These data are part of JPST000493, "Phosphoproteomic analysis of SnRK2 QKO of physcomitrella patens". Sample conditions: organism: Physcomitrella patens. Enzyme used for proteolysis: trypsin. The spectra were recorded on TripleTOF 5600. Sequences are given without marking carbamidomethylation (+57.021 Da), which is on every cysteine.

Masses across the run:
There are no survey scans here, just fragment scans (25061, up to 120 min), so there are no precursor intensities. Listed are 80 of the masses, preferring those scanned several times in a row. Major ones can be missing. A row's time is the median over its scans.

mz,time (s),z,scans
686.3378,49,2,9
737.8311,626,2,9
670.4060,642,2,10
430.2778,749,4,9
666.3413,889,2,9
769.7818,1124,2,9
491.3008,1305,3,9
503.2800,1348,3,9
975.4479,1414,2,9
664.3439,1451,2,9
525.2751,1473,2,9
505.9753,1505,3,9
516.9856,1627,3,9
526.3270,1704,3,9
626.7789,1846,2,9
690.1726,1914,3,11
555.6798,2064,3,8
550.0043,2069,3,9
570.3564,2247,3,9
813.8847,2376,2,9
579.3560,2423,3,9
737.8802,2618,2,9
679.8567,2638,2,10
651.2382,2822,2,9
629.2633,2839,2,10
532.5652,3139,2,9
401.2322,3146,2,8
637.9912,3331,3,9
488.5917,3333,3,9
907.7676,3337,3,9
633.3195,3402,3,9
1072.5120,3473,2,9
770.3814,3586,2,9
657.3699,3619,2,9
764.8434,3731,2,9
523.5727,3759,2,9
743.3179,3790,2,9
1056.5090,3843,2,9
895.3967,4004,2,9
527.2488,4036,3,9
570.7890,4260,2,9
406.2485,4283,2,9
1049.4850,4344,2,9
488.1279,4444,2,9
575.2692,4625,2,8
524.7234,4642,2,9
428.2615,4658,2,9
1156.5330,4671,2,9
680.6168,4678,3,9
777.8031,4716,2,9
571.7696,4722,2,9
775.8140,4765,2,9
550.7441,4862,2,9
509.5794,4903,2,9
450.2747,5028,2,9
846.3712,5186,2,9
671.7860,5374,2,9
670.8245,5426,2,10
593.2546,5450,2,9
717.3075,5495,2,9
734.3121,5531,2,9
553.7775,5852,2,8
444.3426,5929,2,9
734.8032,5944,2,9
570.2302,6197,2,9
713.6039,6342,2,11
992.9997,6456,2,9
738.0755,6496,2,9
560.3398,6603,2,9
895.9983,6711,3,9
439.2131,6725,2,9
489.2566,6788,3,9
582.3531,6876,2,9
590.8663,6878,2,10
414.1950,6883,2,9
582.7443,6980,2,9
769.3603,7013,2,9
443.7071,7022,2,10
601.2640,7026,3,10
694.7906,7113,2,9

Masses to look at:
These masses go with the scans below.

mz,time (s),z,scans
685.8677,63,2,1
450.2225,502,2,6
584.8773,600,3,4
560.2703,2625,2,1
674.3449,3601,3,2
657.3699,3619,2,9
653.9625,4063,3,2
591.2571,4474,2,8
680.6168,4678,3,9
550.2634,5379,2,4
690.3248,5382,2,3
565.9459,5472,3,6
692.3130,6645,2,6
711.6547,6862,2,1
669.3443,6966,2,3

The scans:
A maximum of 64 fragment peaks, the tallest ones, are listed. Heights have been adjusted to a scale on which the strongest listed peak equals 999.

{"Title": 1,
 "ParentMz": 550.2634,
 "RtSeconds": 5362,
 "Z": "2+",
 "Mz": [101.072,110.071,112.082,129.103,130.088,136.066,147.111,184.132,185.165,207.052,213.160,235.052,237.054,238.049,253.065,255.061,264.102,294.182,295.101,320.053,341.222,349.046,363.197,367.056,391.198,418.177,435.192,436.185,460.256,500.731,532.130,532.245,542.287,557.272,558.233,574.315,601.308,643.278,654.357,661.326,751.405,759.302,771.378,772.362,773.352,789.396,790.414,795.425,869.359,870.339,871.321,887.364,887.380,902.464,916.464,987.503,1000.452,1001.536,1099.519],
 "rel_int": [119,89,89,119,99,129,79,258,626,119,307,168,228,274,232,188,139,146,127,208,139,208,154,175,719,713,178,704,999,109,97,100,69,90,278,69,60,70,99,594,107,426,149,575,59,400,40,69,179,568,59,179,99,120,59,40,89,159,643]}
Ion assignments: 101.072 = imm(Q), 129.103 = y1-H2O, 130.088 = y1-NH3, 147.111 = y1, 185.165 = a2, 213.160 = b2, 294.182 = y2, 341.222 = b3, 363.197 = y3-H3PO4, 460.256 = y4-H3PO4, 500.731 = y8++, 542.287 = b5, 558.233 = y4, 661.326 = y6-H3PO4, 759.302 = y6, 789.396 = y7-H3PO4, 869.359 = y7-H2O, 870.339 = y7-NH3, 887.364 = y7, 902.464 = y8-H3PO4, 1000.452 = y8, 1099.519 = p
Assignment: VLQSNPS[+79.9663]FK (confidence 99%)

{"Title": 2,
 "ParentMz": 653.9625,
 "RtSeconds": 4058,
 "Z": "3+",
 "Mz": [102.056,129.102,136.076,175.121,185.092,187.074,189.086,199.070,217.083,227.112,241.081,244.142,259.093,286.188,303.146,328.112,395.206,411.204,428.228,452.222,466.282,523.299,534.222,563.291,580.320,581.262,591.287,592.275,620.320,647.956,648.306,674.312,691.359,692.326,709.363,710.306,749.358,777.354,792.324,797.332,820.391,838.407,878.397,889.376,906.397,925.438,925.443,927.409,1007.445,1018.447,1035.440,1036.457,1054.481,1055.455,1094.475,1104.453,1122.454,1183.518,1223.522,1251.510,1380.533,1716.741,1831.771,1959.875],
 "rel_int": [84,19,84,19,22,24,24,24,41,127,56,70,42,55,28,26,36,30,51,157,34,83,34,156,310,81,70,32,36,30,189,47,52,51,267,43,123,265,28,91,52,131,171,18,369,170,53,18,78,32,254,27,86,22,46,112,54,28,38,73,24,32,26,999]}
Ion assignments: 102.056 = imm(E), 129.102 = y1-H2O, 136.076 = imm(Y), 185.092 = int(PS), 189.086 = int(ES-CO), 199.070 = int(ES-H2O), 217.083 = int(ES), 227.112 = b2-NH3, 241.081 = int(EE-H2O), 244.142 = b2, 259.093 = int(EE), 286.188 = y2-NH3, 411.204 = b4-NH3, 428.228 = b4, 466.282 = y3, 523.299 = y4, 534.222 = int(PSYGE), 563.291 = y5-NH3, 580.320 = y5, 591.287 = b5, 592.275 = y10++, 620.320 = a6, 647.956 = p-H2O+++, 648.306 = b6, 691.359 = y6-H2O, 692.326 = y6-NH3, 709.363 = y6, 749.358 = a7, 777.354 = b7, 820.391 = y7-H2O, 838.407 = y7, 878.397 = a8, 889.376 = b8-NH3, 906.397 = b8, 925.438 = y8, 1007.445 = a9, 1035.440 = b9, 1036.457 = y9-H2O, 1054.481 = y9, 1094.475 = a10, 1104.453 = b10-H2O, 1122.454 = b10, 1183.518 = y10, 1223.522 = a11, 1251.510 = b11, 1380.533 = b12, 1716.741 = y15, 1959.875 = p
Assignment: SRPSYGEEESEEGGYRK (confidence 99%)

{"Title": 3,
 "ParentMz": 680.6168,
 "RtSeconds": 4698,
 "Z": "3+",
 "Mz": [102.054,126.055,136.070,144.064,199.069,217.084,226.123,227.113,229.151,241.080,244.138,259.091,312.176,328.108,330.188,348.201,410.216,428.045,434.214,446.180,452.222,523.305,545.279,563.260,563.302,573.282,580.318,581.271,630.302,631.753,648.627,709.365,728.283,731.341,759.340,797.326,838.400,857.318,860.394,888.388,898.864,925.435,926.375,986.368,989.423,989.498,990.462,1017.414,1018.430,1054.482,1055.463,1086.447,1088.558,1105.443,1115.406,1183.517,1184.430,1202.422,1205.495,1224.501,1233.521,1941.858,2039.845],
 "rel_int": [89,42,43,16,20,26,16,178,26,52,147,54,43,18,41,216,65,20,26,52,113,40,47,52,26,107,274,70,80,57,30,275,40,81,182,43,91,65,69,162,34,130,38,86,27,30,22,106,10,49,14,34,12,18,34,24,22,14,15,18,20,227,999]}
Relative to scan 2, the neutral mass is about 79.96 Da heavier. The peaks in common include that scan's b2, y4, y5, y6, y7, y8, y9 and y10. Shifted by that mass: scan 2's b6 to 728.283, b7 to 857.318, b8 to 986.368, b9 to 1115.406, b10 to 1202.422.
Ion assignments: 102.054 = imm(E), 217.084 = int(ES), 227.113 = b2-NH3, 241.080 = int(EE-H2O), 244.138 = b2, 259.091 = int(EE), 410.216 = b4-H3PO4, 434.214 = int(GGYR), 523.305 = y4, 563.302 = y5-NH3, 573.282 = b5-H3PO4, 580.318 = y5, 630.302 = b6-H3PO4, 709.365 = y6, 728.283 = b6, 759.340 = b7-H3PO4, 838.400 = y7, 857.318 = b7, 888.388 = b8-H3PO4, 898.864 = y15++, 925.435 = y8, 986.368 = b8, 1017.414 = b9-H3PO4, 1054.482 = y9, 1115.406 = b9, 1183.517 = y10, 1184.430 = b10-H2O, 1202.422 = b10, 1233.521 = b11-H3PO4, 2039.845 = p
Assignment: SRPS[+79.9663]YGEEESEEGGYRK (confidence 99%)

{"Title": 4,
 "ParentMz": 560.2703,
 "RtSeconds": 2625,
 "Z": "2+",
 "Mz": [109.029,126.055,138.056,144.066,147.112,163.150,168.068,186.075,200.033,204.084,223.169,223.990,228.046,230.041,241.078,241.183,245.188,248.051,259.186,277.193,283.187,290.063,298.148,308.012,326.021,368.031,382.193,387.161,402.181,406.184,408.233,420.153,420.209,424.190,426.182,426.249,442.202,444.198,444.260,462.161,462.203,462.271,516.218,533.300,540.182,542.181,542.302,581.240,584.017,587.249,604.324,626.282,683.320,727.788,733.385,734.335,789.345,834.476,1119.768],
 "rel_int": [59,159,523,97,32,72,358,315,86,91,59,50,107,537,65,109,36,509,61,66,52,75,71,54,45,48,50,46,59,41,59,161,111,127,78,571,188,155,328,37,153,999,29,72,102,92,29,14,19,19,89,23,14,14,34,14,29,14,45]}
Ion assignments: 147.112 = y1, 387.161 = b3, 420.209 = y4, 516.218 = b4, 533.300 = y5, 587.249 = b5, 604.324 = y6, 733.385 = y7
Assignment: [-17.0265]-QFQEALSDAK (confidence 90%)

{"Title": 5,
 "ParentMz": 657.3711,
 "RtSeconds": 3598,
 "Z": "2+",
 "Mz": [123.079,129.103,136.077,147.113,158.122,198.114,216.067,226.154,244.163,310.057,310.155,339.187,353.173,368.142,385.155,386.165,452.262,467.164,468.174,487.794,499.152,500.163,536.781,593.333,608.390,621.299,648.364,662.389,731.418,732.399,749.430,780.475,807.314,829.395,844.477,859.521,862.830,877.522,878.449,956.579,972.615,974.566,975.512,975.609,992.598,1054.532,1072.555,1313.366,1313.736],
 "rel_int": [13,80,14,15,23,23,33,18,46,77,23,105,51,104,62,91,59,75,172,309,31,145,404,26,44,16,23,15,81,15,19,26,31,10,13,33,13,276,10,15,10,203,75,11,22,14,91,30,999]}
Ion assignments: 129.103 = y1-H2O, 147.113 = y1, 226.154 = y2-H2O, 244.163 = y2, 452.262 = int(PPTR), 487.794 = y9-H3PO4++, 536.781 = y9++, 593.333 = y10++, 608.390 = p-H3PO4++, 621.299 = y5, 648.364 = p-H2O++, 780.475 = y7-H3PO4, 877.522 = y8-H3PO4, 878.449 = y7, 972.615 = b9-H3PO4, 974.566 = y9-H3PO4, 975.512 = y8, 1054.532 = y9-H2O, 1072.555 = y9, 1313.736 = p
Assignment: KIPPTRPIS[+79.9663]PK (confidence 95%)

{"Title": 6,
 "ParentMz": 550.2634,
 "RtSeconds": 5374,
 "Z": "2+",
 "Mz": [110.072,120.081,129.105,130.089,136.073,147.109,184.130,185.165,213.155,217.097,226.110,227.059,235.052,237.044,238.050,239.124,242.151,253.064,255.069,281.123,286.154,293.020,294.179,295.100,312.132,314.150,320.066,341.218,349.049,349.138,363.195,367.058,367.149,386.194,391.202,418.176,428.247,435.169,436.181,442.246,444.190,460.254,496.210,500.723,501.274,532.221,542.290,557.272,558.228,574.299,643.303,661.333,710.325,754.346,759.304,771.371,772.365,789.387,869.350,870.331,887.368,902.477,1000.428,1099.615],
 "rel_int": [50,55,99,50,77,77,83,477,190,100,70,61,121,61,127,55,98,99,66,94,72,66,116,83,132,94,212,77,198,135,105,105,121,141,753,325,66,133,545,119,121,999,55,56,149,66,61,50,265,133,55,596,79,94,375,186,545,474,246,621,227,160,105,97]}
Same precursor as scan 1 and at about the same time. Shared peaks include scan 1's b3, b5, y1, y2, y4, y6, y7 and y8++.
Ion assignments: 120.081 = imm(F), 147.109 = y1, 185.165 = a2, 213.155 = b2, 242.151 = int(LQ), 294.179 = y2, 341.218 = b3, 363.195 = y3-H3PO4, 428.247 = b4, 444.190 = y7++, 460.254 = y4-H3PO4, 500.723 = y8++, 501.274 = p-H3PO4++, 542.290 = b5, 558.228 = y4, 574.299 = y5-H3PO4, 661.333 = y6-H3PO4, 759.304 = y6, 789.387 = y7-H3PO4, 869.350 = y7-H2O, 870.331 = y7-NH3, 887.368 = y7, 902.477 = y8-H3PO4, 1000.428 = y8
Assignment: VLQSNPS[+79.9663]FK (confidence 99%)

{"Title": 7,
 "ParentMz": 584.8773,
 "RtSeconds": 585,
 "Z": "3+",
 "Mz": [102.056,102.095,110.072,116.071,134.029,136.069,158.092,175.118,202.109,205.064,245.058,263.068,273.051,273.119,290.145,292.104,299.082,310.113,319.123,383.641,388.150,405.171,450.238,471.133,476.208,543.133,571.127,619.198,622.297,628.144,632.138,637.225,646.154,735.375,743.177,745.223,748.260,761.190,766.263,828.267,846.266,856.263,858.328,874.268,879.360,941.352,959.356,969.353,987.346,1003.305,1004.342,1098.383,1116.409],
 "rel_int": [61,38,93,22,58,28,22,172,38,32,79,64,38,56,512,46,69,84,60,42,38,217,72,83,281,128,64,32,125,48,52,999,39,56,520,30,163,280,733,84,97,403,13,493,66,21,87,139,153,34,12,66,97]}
Ion assignments: 102.056 = imm(E), 158.092 = y1-NH3, 175.118 = y1, 273.119 = y2-NH3, 290.145 = y2, 388.150 = y3-NH3, 405.171 = y3, 748.260 = b5-H2O, 987.346 = y8, 1116.409 = y9-H2O
Assignment: LDFY[+79.9663]FQGTS[+79.9663]EDDR (confidence 25%) / LDFY[+79.9663]FQGT[+79.9663]SEDDR (confidence 20%) / LDFYFQGT[+79.9663]S[+79.9663]EDDR (confidence 20%) / another sequence or form (confidence 35%)

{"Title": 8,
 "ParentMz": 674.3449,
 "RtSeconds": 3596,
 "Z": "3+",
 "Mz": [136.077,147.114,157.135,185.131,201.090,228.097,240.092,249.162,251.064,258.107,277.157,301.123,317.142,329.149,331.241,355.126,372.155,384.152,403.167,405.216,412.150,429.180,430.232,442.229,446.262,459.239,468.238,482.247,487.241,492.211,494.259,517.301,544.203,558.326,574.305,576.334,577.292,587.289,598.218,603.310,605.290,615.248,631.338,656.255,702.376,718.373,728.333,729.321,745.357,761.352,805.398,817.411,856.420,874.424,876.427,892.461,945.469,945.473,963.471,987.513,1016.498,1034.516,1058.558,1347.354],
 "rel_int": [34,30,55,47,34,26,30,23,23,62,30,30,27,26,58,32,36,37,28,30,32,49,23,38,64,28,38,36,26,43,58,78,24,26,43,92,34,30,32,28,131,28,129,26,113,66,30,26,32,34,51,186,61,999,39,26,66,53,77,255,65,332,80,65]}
Ion assignments: none made
Assignment: no confident match

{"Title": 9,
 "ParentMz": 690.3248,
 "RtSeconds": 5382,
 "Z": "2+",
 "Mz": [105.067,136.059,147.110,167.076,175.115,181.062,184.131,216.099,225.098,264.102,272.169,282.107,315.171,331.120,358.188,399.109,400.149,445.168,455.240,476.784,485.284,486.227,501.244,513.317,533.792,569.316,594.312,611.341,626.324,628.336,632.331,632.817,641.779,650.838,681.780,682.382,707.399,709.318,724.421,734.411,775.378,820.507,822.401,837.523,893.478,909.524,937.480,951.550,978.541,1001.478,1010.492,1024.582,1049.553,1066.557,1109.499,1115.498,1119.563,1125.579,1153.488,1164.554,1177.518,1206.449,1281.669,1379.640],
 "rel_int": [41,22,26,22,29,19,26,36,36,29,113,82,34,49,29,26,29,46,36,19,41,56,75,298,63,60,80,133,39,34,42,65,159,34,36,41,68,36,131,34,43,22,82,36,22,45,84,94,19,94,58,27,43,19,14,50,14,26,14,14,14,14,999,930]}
Ion assignments: 175.115 = y1, 216.099 = b2, 272.169 = y2, 331.120 = b3, 445.168 = b4, 533.792 = y10-H3PO4++, 611.341 = y6-H3PO4, 709.318 = y6, 724.421 = y7-H3PO4, 822.401 = y7, 951.550 = y9-H3PO4, 1010.492 = b10-H3PO4, 1066.557 = y10-H3PO4, 1164.554 = y10, 1379.640 = p
Assignment: SQDNILGS[+79.9663]GRPR (confidence 99%)

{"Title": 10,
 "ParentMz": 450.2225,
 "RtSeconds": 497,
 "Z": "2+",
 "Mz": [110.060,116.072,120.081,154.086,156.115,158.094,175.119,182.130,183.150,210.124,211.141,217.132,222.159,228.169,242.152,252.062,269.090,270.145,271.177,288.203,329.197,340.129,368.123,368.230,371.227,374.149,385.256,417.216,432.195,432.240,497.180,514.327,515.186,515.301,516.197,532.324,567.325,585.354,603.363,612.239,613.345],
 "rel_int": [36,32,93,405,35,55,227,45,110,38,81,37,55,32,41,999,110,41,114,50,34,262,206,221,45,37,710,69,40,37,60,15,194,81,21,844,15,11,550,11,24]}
Ion assignments: 120.081 = imm(F), 158.094 = y1-NH3, 175.119 = y1, 270.145 = b3-H3PO4, 271.177 = y2-NH3, 288.203 = y2, 340.129 = a3, 368.123 = b3, 368.230 = y3-NH3, 385.256 = y3, 417.216 = b4-H3PO4, 497.180 = b4-H2O, 515.186 = b4, 515.301 = y4-NH3, 532.324 = y4, 612.239 = b5
Assignment: T[+79.9663]VSFPLR (confidence 95%)

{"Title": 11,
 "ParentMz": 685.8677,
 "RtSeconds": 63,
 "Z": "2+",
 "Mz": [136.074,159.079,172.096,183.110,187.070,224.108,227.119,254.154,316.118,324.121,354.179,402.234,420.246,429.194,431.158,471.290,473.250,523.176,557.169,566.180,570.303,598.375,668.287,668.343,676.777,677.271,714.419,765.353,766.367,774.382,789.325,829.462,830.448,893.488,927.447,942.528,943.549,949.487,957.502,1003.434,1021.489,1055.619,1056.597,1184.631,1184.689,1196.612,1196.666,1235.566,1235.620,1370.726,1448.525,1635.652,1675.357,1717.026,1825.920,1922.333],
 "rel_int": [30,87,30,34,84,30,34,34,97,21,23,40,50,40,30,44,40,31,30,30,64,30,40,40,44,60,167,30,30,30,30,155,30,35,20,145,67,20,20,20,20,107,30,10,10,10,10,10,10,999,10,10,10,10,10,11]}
Ion assignments: 159.079 = a2, 187.070 = b2, 316.118 = b3, 429.194 = b4, 471.290 = y4, 714.419 = y6, 829.462 = y7, 942.528 = y8, 1055.619 = y9, 1370.726 = p
Assignment: DAELLDSRPNIK (confidence 99%)

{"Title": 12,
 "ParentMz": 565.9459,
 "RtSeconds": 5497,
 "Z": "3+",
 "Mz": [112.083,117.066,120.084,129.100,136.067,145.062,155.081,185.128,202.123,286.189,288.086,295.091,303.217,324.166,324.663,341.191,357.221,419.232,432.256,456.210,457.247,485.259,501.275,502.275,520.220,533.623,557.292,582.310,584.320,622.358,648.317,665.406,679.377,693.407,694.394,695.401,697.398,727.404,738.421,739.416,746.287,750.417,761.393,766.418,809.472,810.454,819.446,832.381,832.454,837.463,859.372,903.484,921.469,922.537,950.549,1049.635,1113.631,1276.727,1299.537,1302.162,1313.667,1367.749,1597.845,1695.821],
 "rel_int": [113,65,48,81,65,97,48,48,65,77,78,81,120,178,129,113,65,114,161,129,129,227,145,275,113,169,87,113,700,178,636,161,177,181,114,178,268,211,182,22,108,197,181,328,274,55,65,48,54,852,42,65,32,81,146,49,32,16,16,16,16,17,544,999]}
Ion assignments: 117.066 = a2, 145.062 = b2, 286.189 = y2-NH3, 303.217 = y2, 324.663 = y5-H3PO4++, 341.191 = int(PSR), 419.232 = b9++, 432.256 = y3, 501.275 = y4-H3PO4, 582.310 = b6, 648.317 = y5-H3PO4, 727.404 = y13-H3PO4++, 746.287 = y5, 761.393 = y6-H3PO4, 766.418 = b8, 819.446 = b9-H2O, 837.463 = b9, 859.372 = y6, 903.484 = y8-H3PO4, 950.549 = b10, 1695.821 = p
Assignment: SGPSRPLAAIM[+15.9949]S[+79.9663]ERK (confidence 99%)

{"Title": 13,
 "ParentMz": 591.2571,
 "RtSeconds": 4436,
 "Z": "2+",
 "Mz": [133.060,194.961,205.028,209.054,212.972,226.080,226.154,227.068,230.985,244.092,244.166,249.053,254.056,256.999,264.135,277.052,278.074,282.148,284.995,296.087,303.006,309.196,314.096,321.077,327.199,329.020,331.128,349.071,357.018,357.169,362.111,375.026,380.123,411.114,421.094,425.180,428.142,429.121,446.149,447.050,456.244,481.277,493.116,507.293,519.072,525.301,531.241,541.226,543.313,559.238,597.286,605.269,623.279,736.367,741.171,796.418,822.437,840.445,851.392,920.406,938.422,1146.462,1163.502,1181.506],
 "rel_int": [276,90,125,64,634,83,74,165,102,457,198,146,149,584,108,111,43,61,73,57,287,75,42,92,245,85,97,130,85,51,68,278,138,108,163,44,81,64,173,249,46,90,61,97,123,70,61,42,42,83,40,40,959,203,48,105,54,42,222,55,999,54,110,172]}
Ion assignments: 226.080 = b2-H2O, 226.154 = y2-H2O, 227.068 = b2-NH3, 244.092 = b2, 244.166 = y2, 314.096 = b3-NH3, 327.199 = y3-H3PO4, 331.128 = b3, 362.111 = int(PTT[+79.9663]-H2O), 380.123 = int(PTT[+79.9663]), 425.180 = y3, 428.142 = b4-H2O, 429.121 = b4-NH3, 446.149 = b4, 525.301 = y5-H3PO4, 531.241 = a5, 541.226 = b5-H2O, 559.238 = b5, 605.269 = y5-H2O, 623.279 = y5, 736.367 = y6, 840.445 = y8-H3PO4, 851.392 = y7, 920.406 = y8-H2O, 938.422 = y8, 1181.506 = p
Assignment: DQSDIPTT[+79.9663]PK (confidence 99%)

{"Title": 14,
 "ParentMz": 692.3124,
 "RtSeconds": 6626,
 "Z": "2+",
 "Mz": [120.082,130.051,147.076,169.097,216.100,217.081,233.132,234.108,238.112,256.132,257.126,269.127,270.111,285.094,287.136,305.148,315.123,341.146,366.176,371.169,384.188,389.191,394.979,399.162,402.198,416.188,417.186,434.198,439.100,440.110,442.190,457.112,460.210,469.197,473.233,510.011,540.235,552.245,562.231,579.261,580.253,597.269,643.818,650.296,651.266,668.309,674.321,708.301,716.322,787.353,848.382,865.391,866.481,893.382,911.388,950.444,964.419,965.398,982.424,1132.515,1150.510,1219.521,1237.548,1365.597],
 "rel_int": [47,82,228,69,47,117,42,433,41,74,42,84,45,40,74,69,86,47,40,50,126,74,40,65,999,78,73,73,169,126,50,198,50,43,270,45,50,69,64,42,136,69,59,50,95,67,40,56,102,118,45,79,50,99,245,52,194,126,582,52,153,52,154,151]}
Ion assignments: 120.082 = imm(F), 130.051 = y1-NH3, 147.076 = y1, 169.097 = int(AP), 216.100 = y2-H2O, 217.081 = y2-NH3, 234.108 = y2, 269.127 = b3-H2O, 270.111 = b3-NH3, 287.136 = b3, 305.148 = y3, 384.188 = y4-H2O, 402.198 = y4, 416.188 = b4-H2O, 434.198 = b4, 473.233 = y5, 579.261 = b5-H2O, 597.269 = b5, 650.296 = b6-H2O, 651.266 = b6-NH3, 668.309 = b6, 708.301 = b7-NH3, 716.322 = y8, 787.353 = y9, 893.382 = b9-H2O, 911.388 = b9, 964.419 = b10-H2O, 965.398 = b10-NH3, 982.424 = b10, 1132.515 = b12-H2O, 1150.510 = b12, 1219.521 = b13-H2O, 1237.548 = b13
Assignment: QGTFYAGGQ[+0.9840]APASQ (confidence 95%)

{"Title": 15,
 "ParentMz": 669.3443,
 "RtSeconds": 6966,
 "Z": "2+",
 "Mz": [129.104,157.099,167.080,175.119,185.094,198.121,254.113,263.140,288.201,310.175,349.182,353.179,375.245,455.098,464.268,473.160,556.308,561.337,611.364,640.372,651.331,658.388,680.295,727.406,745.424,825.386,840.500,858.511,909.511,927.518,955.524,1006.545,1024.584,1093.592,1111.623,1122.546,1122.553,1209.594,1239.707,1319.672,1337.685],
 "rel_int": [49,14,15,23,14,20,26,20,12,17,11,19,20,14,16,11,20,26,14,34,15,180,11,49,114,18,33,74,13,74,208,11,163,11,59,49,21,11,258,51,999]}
Ion assignments: 175.119 = y1, 198.121 = b2-H2O, 288.201 = y2, 464.268 = y9-H3PO4++, 556.308 = y11-H3PO4++, 561.337 = y5, 640.372 = y6-H2O, 658.388 = y6, 680.295 = b6, 727.406 = y7-H2O, 745.424 = y7, 840.500 = y8-H2O, 858.511 = y8, 927.518 = y9-H3PO4, 1024.584 = y10-H3PO4, 1111.623 = y11-H3PO4, 1122.553 = y10, 1209.594 = y11, 1337.685 = p
Assignment: KSPS[+79.9663]ISPSVSLR (confidence 50%) / KSPSIS[+79.9663]PSVSLR (confidence 50%)

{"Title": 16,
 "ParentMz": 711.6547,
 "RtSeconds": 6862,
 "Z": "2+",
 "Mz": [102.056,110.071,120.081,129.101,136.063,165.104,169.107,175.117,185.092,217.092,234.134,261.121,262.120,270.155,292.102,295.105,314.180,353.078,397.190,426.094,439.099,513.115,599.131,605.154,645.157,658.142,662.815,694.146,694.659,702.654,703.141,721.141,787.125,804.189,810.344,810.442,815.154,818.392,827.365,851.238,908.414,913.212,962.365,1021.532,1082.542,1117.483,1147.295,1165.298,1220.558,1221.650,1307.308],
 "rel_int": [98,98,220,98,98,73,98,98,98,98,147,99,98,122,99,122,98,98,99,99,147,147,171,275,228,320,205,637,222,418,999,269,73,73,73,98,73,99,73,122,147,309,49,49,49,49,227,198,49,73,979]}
Ion assignments: none made
Assignment: not identified

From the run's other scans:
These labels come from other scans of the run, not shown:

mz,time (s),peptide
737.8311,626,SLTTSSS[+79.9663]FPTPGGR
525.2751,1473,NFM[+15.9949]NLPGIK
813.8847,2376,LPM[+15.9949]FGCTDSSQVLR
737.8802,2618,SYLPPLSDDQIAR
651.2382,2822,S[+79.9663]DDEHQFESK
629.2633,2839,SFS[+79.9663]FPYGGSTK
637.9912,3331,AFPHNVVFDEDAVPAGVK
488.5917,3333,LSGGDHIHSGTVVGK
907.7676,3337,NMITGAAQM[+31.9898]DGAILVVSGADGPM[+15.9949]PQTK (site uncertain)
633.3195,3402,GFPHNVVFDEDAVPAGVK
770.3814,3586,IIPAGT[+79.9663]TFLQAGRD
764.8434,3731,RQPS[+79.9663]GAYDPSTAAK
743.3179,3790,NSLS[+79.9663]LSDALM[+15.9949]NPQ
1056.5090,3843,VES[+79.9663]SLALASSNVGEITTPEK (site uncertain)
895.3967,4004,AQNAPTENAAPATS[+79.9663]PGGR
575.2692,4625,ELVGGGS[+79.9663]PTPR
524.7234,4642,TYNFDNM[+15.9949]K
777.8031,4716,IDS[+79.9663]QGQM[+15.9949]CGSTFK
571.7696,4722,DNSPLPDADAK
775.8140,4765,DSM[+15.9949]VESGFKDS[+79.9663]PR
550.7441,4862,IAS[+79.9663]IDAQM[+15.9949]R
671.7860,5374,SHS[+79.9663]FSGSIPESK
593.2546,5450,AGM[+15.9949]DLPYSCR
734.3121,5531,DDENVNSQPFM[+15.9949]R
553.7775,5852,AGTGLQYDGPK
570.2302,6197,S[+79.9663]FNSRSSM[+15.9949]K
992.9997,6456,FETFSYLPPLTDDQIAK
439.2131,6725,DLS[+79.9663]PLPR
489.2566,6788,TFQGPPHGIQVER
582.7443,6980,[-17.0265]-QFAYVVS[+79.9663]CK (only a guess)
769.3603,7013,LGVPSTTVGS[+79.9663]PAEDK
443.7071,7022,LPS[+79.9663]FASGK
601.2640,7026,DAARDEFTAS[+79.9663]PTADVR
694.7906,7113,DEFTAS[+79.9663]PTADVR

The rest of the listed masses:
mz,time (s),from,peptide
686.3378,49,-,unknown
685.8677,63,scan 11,DAELLDSRPNIK
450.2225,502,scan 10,T[+79.9663]VSFPLR
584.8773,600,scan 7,LDFY[+79.9663]FQGTS[+79.9663]EDDR (only a guess)
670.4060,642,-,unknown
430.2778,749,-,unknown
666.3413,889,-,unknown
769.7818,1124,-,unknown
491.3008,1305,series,"likely an ethoxylated polymer, one of a series with steps of C2H4O"
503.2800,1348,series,"likely an ethoxylated polymer, one of a series with steps of C2H4O"
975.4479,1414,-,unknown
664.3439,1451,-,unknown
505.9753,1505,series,"likely an ethoxylated polymer, one of a series with steps of C2H4O"
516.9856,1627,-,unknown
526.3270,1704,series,"likely an ethoxylated polymer, one of a series with steps of C2H4O"
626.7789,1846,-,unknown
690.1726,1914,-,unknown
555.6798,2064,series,"likely an ethoxylated polymer, one of a series with steps of C2H4O"
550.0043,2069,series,"likely an ethoxylated polymer, one of a series with steps of C2H4O"
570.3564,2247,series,"likely an ethoxylated polymer, one of a series with steps of C2H4O"
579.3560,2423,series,"likely an ethoxylated polymer, one of a series with steps of C2H4O"
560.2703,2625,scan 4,[-17.0265]-QFQEALSDAK
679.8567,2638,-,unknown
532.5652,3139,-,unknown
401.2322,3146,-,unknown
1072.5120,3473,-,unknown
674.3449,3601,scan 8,unknown
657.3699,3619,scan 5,KIPPTRPIS[+79.9663]PK
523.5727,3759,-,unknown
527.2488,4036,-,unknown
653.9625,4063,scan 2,SRPSYGEEESEEGGYRK
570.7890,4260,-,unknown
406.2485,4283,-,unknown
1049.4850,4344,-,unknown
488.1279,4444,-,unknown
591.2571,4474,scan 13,DQSDIPTT[+79.9663]PK
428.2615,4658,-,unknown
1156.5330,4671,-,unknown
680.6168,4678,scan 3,SRPS[+79.9663]YGEEESEEGGYRK
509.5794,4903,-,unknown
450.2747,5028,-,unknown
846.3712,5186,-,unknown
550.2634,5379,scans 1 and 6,VLQSNPS[+79.9663]FK
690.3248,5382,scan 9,SQDNILGS[+79.9663]GRPR
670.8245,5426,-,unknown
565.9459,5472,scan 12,SGPSRPLAAIM[+15.9949]S[+79.9663]ERK
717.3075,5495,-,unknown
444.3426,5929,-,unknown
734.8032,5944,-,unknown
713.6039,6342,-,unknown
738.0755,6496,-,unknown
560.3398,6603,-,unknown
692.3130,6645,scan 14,QGTFYAGGQ[+0.9840]APASQ
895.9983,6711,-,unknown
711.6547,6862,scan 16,unknown
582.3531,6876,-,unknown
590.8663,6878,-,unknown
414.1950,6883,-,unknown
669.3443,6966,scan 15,KSPS[+79.9663]ISPSVSLR (site uncertain)